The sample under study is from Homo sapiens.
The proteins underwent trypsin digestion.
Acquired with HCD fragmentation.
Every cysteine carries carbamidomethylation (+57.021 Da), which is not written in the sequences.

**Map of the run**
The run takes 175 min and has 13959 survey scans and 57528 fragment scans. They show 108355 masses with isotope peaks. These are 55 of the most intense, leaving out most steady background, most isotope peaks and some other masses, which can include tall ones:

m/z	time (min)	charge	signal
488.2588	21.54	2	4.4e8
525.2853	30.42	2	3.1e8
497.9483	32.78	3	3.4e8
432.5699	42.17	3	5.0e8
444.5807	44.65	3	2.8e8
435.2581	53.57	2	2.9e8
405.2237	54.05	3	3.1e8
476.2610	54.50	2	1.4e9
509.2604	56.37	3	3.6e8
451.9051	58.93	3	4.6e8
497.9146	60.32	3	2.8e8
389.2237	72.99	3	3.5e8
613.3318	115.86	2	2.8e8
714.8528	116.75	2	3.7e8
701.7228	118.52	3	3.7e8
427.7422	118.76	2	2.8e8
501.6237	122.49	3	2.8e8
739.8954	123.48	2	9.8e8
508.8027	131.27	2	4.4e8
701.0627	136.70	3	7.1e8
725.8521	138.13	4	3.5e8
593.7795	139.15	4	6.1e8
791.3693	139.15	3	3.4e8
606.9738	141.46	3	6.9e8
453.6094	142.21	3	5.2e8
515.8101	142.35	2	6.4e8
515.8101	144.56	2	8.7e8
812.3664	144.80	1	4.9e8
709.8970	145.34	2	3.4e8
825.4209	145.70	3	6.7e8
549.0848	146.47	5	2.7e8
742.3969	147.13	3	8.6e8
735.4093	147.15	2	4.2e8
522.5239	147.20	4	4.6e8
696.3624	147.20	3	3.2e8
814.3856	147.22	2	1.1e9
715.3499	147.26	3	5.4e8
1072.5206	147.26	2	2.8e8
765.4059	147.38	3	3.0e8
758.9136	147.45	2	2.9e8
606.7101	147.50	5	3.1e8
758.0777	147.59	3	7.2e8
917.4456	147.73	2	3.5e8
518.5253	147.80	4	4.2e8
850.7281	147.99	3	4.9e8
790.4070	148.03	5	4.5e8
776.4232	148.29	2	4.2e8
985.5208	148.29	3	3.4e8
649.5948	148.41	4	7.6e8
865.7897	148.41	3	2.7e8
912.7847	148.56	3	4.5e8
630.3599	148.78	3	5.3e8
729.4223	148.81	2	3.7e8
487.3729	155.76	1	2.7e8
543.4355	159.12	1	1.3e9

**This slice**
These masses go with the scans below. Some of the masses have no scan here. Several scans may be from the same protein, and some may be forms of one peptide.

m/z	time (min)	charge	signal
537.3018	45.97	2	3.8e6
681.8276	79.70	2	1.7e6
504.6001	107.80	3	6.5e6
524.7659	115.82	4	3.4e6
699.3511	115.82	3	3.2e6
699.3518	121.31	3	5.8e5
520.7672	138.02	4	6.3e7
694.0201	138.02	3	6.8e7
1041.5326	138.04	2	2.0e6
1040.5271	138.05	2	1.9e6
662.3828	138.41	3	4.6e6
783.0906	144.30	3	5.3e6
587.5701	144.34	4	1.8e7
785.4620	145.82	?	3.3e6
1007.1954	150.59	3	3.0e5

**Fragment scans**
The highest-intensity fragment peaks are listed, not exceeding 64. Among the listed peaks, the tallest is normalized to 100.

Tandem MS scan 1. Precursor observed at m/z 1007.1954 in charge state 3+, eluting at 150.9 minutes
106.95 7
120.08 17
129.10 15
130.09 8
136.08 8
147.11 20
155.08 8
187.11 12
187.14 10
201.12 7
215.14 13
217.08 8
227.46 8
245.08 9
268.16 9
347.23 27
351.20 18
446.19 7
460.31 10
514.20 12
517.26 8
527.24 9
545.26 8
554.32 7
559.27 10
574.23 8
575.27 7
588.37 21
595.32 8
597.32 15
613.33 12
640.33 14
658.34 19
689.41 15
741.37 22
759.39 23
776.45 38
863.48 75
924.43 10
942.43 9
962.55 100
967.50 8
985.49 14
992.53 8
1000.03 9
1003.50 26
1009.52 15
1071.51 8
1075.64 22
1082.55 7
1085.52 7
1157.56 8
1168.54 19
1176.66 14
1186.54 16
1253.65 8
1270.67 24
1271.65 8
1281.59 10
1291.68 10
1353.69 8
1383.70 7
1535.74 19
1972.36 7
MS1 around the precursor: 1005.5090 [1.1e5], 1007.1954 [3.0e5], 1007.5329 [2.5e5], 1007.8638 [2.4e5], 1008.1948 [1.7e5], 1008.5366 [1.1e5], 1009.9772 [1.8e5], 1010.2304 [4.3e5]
Call: IATGSEVTPFPGITIDEDTIVSSTGALSLK
Probability correct: 99%
Protein: Dihydrolipoyl dehydrogenase, mitochondrial (DLD, P09622)
Fragment ions:
120.08 → imm(F)
129.10 → y1-H2O
130.09 → y1-NH3
147.11 → y1
155.08 → int. PG
187.11 → int. VS
187.14 → int. IT-CO
201.12 → int. VT
215.14 → int. IT
217.08 → int. SE
245.08 → int. DE
268.16 → b3-H2O
347.23 → y3
460.31 → y4
559.27 → b6
588.37 → y6
597.32 → int. PGITID
613.33 → int. PFPGIT
640.33 → b7-H2O
658.34 → b7
689.41 → y7
741.37 → b8-H2O
759.39 → b8
776.45 → y8
863.48 → y9
962.55 → y10
985.49 → b10-H2O
1000.03 → y20-H2O++
1003.50 → b10
1075.64 → y11
1270.67 → b13
1353.69 → b14-H2O

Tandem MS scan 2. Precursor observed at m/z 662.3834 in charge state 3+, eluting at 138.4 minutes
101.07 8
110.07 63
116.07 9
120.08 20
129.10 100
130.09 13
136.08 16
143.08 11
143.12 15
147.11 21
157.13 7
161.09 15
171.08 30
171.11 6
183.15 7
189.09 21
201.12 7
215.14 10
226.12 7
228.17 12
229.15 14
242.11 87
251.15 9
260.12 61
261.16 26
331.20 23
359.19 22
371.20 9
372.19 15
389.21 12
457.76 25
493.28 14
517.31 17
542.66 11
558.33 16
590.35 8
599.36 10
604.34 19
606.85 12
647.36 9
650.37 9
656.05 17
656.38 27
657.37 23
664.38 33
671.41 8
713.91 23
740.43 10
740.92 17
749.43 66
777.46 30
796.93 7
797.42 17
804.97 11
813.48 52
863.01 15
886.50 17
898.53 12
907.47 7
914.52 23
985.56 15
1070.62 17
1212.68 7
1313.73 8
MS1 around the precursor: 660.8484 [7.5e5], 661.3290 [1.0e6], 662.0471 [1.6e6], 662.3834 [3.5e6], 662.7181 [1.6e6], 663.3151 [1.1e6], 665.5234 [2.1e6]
Call: STAVKALTGGIAHLFKQNK isolated at M+1
Probability correct: 99%
Protein: Dihydrolipoyl dehydrogenase, mitochondrial (DLD, P09622)
Fragment ions:
101.07 → imm(Q)
110.07 → imm(H)
120.08 → imm(F)
129.10 → y1-H2O
130.09 → y1-NH3
143.12 → int. AV-CO
147.11 → y1
161.09 → a2
171.08 → b2-H2O
171.11 → int. AV
189.09 → b2
215.14 → int. LT
228.17 → int. VK
242.11 → b3-H2O
251.15 → int. HL
260.12 → b3
261.16 → y2
331.20 → a4
359.19 → b4
371.20 → y3-H2O
372.19 → y3-NH3
389.21 → y3
457.76 → y7++
493.28 → y8++
517.31 → y4
558.33 → b6
599.36 → y17+++
604.34 → b13++
606.85 → y11++
656.05 → precursor-H2O+++
656.38 → precursor-NH3+++
657.37 → y12++
664.38 → y5
671.41 → b7
713.91 → y13++
740.43 → y14-H2O++
740.92 → y14-NH3++
749.43 → y14++
777.46 → y6
804.97 → y15-NH3++
813.48 → y15++
863.01 → y16++
886.50 → b10
898.53 → y17++
914.52 → y7
985.56 → y8
1070.62 → b12
1212.68 → y11
1313.73 → y12

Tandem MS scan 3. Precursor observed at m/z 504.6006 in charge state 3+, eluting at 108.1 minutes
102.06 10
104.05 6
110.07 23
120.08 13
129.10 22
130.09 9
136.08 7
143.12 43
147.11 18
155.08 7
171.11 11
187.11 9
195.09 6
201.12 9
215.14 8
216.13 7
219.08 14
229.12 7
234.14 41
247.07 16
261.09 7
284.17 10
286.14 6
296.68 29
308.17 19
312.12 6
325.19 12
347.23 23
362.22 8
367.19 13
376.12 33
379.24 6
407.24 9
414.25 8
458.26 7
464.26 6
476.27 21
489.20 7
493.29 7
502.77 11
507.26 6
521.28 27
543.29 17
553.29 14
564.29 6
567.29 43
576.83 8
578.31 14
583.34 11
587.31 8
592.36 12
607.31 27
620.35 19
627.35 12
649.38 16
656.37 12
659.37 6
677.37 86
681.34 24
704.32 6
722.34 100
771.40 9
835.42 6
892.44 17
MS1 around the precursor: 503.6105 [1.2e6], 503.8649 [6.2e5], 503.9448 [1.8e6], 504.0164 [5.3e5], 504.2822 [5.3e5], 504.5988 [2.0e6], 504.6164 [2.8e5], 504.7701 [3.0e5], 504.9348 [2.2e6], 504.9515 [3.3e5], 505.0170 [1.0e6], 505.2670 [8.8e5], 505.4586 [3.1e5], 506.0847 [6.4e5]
Call: LGHVGGVGIDMEISK
Probability correct: 99%
Protein: Dihydrolipoyl dehydrogenase, mitochondrial (DLD, P09622)
Fragment ions:
102.06 → imm(E)
104.05 → imm(M)
110.07 → imm(H)
129.10 → y1-H2O
130.09 → y1-NH3
143.12 → a2
147.11 → y1
171.11 → b2
195.09 → int. GH
201.12 → int. IS
216.13 → y2-H2O
219.08 → int. DM-CO
229.12 → int. ID
234.14 → y2
247.07 → int. DM
261.09 → int. ME
286.14 → int. GID
308.17 → b3
347.23 → y3
376.12 → int. DME
379.24 → a4
407.24 → b4
458.26 → y4-H2O
464.26 → b5
476.27 → y4
489.20 → int. IDME
493.29 → a6
521.28 → b6
592.36 → a7
607.31 → y5
620.35 → b7
649.38 → a8
659.37 → b8-H2O
677.37 → b8
704.32 → y6-H2O
722.34 → y6
835.42 → y7
892.44 → y8

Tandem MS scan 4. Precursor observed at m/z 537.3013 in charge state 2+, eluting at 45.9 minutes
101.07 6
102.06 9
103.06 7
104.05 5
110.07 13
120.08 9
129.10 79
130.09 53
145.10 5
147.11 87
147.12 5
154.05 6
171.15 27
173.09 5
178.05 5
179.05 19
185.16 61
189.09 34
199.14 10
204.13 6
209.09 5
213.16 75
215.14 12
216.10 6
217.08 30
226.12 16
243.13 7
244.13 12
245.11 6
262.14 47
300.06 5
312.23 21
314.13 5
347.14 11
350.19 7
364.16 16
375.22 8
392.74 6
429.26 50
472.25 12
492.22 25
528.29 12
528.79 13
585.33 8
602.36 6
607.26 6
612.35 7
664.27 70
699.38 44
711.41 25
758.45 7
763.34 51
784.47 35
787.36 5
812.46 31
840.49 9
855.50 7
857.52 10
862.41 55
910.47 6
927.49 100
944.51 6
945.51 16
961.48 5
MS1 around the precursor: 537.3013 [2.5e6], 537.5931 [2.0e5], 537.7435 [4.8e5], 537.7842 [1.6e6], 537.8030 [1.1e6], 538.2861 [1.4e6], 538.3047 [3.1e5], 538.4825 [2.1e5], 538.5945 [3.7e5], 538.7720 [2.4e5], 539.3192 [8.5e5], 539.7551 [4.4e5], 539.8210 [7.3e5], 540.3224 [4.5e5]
Call: SEVRLNLDK
Probability correct: 99%
Protein: Dihydrolipoyl dehydrogenase, mitochondrial (DLD, P09622)
Fragment ions:
102.06 → imm(E)
129.10 → y1-H2O
130.09 → y1-NH3
147.11 → y1
189.09 → a2
217.08 → b2
244.13 → y2-H2O
245.11 → y2-NH3
262.14 → y2
350.19 → b6++
375.22 → y3
429.26 → y7++
472.25 → b4
528.29 → precursor-H2O++
528.79 → precursor-NH3++
585.33 → b5
699.38 → b6
758.45 → y6
784.47 → a7
812.46 → b7
840.49 → y7-NH3
857.52 → y7
910.47 → b8-NH3
927.49 → b8

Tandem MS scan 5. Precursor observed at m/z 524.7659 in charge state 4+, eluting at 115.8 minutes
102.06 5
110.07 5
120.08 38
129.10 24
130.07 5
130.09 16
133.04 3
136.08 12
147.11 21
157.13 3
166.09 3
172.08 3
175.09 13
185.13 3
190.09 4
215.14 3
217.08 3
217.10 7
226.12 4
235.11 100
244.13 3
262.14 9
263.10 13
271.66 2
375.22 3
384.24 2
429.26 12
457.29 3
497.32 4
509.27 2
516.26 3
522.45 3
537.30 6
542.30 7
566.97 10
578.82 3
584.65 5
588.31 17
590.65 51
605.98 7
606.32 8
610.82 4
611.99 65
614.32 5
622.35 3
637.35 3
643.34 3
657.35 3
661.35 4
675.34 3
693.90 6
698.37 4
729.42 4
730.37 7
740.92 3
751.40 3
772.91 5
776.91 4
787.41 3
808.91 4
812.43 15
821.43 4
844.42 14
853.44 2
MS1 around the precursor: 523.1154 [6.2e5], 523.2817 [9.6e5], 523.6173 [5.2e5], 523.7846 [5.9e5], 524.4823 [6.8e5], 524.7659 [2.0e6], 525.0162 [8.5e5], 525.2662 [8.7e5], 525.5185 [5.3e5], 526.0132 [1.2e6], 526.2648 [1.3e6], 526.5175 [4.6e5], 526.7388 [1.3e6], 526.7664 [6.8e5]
Against scan 4, the neutral mass is about 1022.45 Da heavier. Shared peaks include scan 4's y1, y2, y3 and y7++.
Call: DFASRGIEM[Oxidation]SEVRLNLDK
Probability correct: 99%
Protein: Dihydrolipoyl dehydrogenase, mitochondrial (DLD, P09622)
Fragment ions:
102.06 → imm(E)
120.08 → imm(F)
129.10 → y1-H2O
130.09 → y1-NH3
147.11 → y1
235.11 → a2
244.13 → y2-H2O
262.14 → y2
263.10 → b2
375.22 → y3
384.24 → int. RLN
429.26 → y7++
497.32 → int. RLNL
537.30 → y9++
578.82 → y10-CH4SO++
588.31 → y15+++
610.82 → y10++
611.99 → y16+++
643.34 → y11-CH4SO++
675.34 → y11++

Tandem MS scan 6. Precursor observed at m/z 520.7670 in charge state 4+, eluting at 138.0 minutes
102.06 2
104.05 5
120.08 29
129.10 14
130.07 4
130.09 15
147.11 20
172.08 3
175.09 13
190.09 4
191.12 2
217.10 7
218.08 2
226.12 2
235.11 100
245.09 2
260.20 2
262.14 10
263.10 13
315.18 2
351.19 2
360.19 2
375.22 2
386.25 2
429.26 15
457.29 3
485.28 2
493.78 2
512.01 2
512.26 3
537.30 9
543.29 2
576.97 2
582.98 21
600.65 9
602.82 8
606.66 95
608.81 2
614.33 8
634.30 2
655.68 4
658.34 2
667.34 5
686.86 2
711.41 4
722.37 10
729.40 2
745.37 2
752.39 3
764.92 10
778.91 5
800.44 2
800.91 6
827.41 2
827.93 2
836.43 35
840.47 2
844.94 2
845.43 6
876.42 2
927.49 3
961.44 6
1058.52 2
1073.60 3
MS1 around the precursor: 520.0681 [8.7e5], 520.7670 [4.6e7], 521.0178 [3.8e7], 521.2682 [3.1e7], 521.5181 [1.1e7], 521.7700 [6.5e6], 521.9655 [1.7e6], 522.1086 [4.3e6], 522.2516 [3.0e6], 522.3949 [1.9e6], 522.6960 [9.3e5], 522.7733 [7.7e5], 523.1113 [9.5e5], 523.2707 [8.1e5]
Against scan 5, this peptide measures about 16.00 Da lighter. The peaks in common include scan 5's b2, y1, y2, y3, y7++ and y9++. Moved by the same mass, divided by the ion's charge: that scan's y10++ to 602.82, y11++ to 667.34, y15+++ to 582.98, y16+++ to 606.66.
Call: DFASRGIEMSEVRLNLDK
Probability correct: 99%
Protein: Dihydrolipoyl dehydrogenase, mitochondrial (DLD, P09622)
Fragment ions:
102.06 → imm(E)
104.05 → imm(M)
120.08 → imm(F)
129.10 → y1-H2O
130.09 → y1-NH3
147.11 → y1
235.11 → a2
245.09 → b2-H2O
262.14 → y2
263.10 → b2
315.18 → int. ASR
375.22 → y3
429.26 → y7++
493.78 → y8++
537.30 → y9++
582.98 → y15+++
602.82 → y10++
606.66 → y16+++
634.30 → b6
655.68 → y17+++
658.34 → y11-H2O++
667.34 → y11++
752.39 → y13++
876.42 → b8
1073.60 → y9

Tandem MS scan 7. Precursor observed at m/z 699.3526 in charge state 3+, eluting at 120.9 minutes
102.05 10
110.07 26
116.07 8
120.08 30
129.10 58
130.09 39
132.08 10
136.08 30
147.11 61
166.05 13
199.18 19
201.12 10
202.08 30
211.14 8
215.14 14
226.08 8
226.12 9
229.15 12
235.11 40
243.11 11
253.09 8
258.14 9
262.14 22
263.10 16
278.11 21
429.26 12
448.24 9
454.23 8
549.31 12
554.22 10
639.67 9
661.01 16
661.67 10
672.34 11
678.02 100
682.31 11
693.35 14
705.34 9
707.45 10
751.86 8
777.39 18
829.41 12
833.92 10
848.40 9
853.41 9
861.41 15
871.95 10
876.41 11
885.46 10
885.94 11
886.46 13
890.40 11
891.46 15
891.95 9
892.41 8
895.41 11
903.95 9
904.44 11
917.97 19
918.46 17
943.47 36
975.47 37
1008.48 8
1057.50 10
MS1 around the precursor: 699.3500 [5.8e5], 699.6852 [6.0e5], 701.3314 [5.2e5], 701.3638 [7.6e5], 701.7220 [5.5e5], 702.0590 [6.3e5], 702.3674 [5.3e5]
The same neutral mass as scan 5, at another charge, but 5 min later. The peaks in common include that scan's b2, y1, y2 and y7++.
Call: DFASRGIEM[Oxidation]SEVRLNLDK
Probability correct: 90%
Protein: Dihydrolipoyl dehydrogenase, mitochondrial (DLD, P09622)
Fragment ions:
102.05 → imm(E)
120.08 → imm(F)
129.10 → y1-H2O
130.09 → y1-NH3
147.11 → y1
235.11 → a2
262.14 → y2
263.10 → b2
429.26 → y7++
661.01 → y17+++
678.02 → precursor-CH4SO+++
693.35 → precursor-H2O+++
861.41 → b15++
876.41 → b8
917.97 → b16++
975.47 → b17++

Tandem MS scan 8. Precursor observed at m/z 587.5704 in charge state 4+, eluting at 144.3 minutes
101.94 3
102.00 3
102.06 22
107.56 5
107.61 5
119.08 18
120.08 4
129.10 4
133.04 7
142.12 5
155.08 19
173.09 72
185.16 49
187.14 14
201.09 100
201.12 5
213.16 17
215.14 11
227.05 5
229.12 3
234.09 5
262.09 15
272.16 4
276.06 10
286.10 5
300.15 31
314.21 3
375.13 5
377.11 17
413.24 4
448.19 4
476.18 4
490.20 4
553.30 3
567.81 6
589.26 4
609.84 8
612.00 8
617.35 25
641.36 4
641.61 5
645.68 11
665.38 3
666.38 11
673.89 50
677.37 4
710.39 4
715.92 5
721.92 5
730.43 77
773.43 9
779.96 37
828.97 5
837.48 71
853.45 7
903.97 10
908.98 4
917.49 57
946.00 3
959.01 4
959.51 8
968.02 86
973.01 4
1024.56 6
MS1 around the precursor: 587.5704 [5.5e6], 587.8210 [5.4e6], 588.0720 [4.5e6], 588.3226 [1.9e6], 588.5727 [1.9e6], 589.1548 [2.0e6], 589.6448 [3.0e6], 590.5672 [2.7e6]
Call: AEVITCDVLLVCIGRRPFTK
Probability correct: 99%
Protein: Dihydrolipoyl dehydrogenase, mitochondrial (DLD, P09622)
Fragment ions:
102.06 → imm(E)
120.08 → imm(F)
129.10 → y1-H2O
133.04 → imm(C(cam))
173.09 → a2
185.16 → int. VI-CO
187.14 → int. IT-CO
201.09 → b2
201.12 → int. EV-CO
213.16 → int. VI
215.14 → int. IT
229.12 → int. EV
234.09 → int. TC-CO
262.09 → int. TC
272.16 → a3
276.06 → int. CD
300.15 → b3
314.21 → int. VIT
375.13 → int. CDV
377.11 → int. TCD
413.24 → b4
476.18 → int. TCDV
490.20 → int. ITCD
567.81 → y9++
612.00 → y15+++
617.35 → y10++
645.68 → y16+++
665.38 → y11-NH3++
673.89 → y11++
721.92 → y12-NH3++
730.43 → y12++
779.96 → y13++
828.97 → y14-NH3++
837.48 → y14++
908.98 → y15-NH3++
917.49 → y15++
959.01 → y16-H2O++
959.51 → y16-NH3++
968.02 → y16++
1024.56 → y17++

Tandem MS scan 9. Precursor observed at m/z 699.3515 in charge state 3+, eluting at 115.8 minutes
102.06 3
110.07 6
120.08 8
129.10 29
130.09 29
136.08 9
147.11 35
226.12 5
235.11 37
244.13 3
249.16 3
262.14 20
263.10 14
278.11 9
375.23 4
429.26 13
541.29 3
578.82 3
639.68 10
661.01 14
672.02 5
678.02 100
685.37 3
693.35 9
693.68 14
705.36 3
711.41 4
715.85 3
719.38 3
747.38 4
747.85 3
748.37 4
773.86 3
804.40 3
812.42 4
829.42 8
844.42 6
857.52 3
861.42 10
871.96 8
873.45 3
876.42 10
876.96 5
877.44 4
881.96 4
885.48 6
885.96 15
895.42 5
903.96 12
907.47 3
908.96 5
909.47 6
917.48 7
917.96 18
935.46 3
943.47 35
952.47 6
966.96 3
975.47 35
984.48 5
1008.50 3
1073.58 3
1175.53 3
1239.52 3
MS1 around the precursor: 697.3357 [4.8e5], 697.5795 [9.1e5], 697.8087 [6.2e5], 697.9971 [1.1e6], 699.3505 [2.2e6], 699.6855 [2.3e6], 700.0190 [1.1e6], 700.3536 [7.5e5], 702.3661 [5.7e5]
Same neutral mass as scan 5, at another charge and at about the same time. The peaks in common include scan 5's b2, y1, y2, y3 and y7++.
Call: DFASRGIEM[Oxidation]SEVRLNLDK
Probability correct: 99%
Protein: Dihydrolipoyl dehydrogenase, mitochondrial (DLD, P09622)
Fragment ions:
102.06 → imm(E)
120.08 → imm(F)
129.10 → y1-H2O
130.09 → y1-NH3
147.11 → y1
235.11 → a2
244.13 → y2-H2O
262.14 → y2
263.10 → b2
375.23 → y3
429.26 → y7++
661.01 → y17+++
678.02 → precursor-CH4SO+++
693.35 → precursor-H2O+++
693.68 → precursor-NH3+++
719.38 → a7
747.38 → b7
747.85 → b13++
804.40 → b14++
857.52 → y7
861.42 → b15++
873.45 → y15-NH3++
876.42 → b8
881.96 → y15++
885.48 → y16-CH4SO++
908.96 → b16-H2O++
909.47 → b16-H2O++ 13C
917.48 → y16++
917.96 → b16++
966.96 → b17-NH3++
975.47 → b17++
1073.58 → y9
1175.53 → b11-CH4SO
1239.52 → b11

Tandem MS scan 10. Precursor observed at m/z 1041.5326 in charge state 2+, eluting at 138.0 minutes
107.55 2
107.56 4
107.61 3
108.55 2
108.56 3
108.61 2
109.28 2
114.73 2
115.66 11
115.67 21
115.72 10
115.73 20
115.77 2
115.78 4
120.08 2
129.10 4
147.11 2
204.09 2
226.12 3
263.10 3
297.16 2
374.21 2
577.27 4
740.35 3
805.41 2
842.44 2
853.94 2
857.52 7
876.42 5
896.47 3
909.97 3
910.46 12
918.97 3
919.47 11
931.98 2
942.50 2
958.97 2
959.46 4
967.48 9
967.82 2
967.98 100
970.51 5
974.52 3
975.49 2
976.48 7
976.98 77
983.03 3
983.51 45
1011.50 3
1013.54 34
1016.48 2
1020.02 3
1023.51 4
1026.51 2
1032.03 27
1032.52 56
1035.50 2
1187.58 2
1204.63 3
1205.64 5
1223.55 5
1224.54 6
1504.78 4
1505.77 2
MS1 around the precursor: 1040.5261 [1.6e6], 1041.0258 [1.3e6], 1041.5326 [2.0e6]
Call: DFASRGIEMSEVRLNLDK isolated at M+2
Probability correct: 75%
Protein: Dihydrolipoyl dehydrogenase, mitochondrial (DLD, P09622), if the peptide is right
Fragment ions:
120.08 → imm(F)
129.10 → y1-H2O
147.11 → y1
263.10 → b2
577.27 → b5
857.52 → y7
876.42 → b8
909.97 → b16++
910.46 → b16++ 13C
958.97 → b17-NH3++
967.48 → b17++
967.98 → b17++ 13C
983.03 → y17++
1032.03 → precursor-NH3++
1204.63 → y10
1205.64 → y10 13C
1223.55 → b11

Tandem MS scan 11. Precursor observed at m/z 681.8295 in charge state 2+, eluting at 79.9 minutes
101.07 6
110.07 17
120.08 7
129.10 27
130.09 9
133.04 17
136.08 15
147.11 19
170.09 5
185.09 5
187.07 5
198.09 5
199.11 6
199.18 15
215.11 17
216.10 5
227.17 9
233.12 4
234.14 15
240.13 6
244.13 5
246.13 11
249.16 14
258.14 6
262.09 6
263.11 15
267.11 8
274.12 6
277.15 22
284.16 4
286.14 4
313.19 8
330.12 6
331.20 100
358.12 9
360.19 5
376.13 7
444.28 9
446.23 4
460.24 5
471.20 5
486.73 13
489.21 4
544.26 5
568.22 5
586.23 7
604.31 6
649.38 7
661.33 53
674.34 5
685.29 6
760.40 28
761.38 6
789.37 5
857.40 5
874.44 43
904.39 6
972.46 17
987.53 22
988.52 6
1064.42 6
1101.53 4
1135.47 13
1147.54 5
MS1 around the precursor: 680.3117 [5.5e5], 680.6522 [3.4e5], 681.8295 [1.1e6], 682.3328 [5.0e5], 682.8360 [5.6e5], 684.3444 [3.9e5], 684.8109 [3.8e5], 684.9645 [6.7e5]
Call: GGTCLNVGCIPSK
Probability correct: 99%
Protein: Dihydrolipoyl dehydrogenase, mitochondrial (DLD, P09622)
Fragment ions:
129.10 → y1-H2O
130.09 → y1-NH3
133.04 → imm(C(cam))
147.11 → y1
185.09 → int. PS
198.09 → b3-H2O
216.10 → b3
234.14 → y2
246.13 → int. CL-CO
262.09 → int. TC
274.12 → int. CL
313.19 → y3-H2O
331.20 → y3
358.12 → b4-H2O
376.13 → b4
444.28 → y4
471.20 → b5-H2O
489.21 → b5
586.23 → b6-NH3
604.31 → y5
661.33 → y6
685.29 → b7-NH3
760.40 → y7
874.44 → y8
987.53 → y9

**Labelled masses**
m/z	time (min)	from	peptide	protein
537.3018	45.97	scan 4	SEVRLNLDK	DLD
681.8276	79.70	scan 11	GGTCLNVGCIPSK	DLD
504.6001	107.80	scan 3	LGHVGGVGIDMEISK	DLD
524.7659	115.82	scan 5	DFASRGIEM[Oxidation]SEVRLNLDK	DLD
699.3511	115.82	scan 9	DFASRGIEM[Oxidation]SEVRLNLDK	DLD
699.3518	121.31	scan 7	DFASRGIEM[Oxidation]SEVRLNLDK	DLD
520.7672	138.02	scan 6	DFASRGIEMSEVRLNLDK	DLD
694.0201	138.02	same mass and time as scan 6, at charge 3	DFASRGIEMSEVRLNLDK	DLD
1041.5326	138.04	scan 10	DFASRGIEMSEVRLNLDK isolated at M+2 (uncertain)	DLD, if the peptide is right
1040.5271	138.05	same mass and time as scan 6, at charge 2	DFASRGIEMSEVRLNLDK	DLD
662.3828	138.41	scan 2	STAVKALTGGIAHLFKQNK isolated at M+1	DLD
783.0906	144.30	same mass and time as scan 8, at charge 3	AEVITCDVLLVCIGRRPFTK	DLD
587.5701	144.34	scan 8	AEVITCDVLLVCIGRRPFTK	DLD
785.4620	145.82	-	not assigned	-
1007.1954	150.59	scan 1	IATGSEVTPFPGITIDEDTIVSSTGALSLK	DLD

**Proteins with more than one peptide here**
- Scans 1, 2, 3, 4, 5, 6, 7, 8, 9 and 11: 7 peptides of Dihydrolipoyl dehydrogenase, mitochondrial (DLD, P09622). These scans cover residues 77-89, 105-122, 128-146, 181-210, 245-259 and 301-320 of its 509 residues. Scan 10 may belong here too.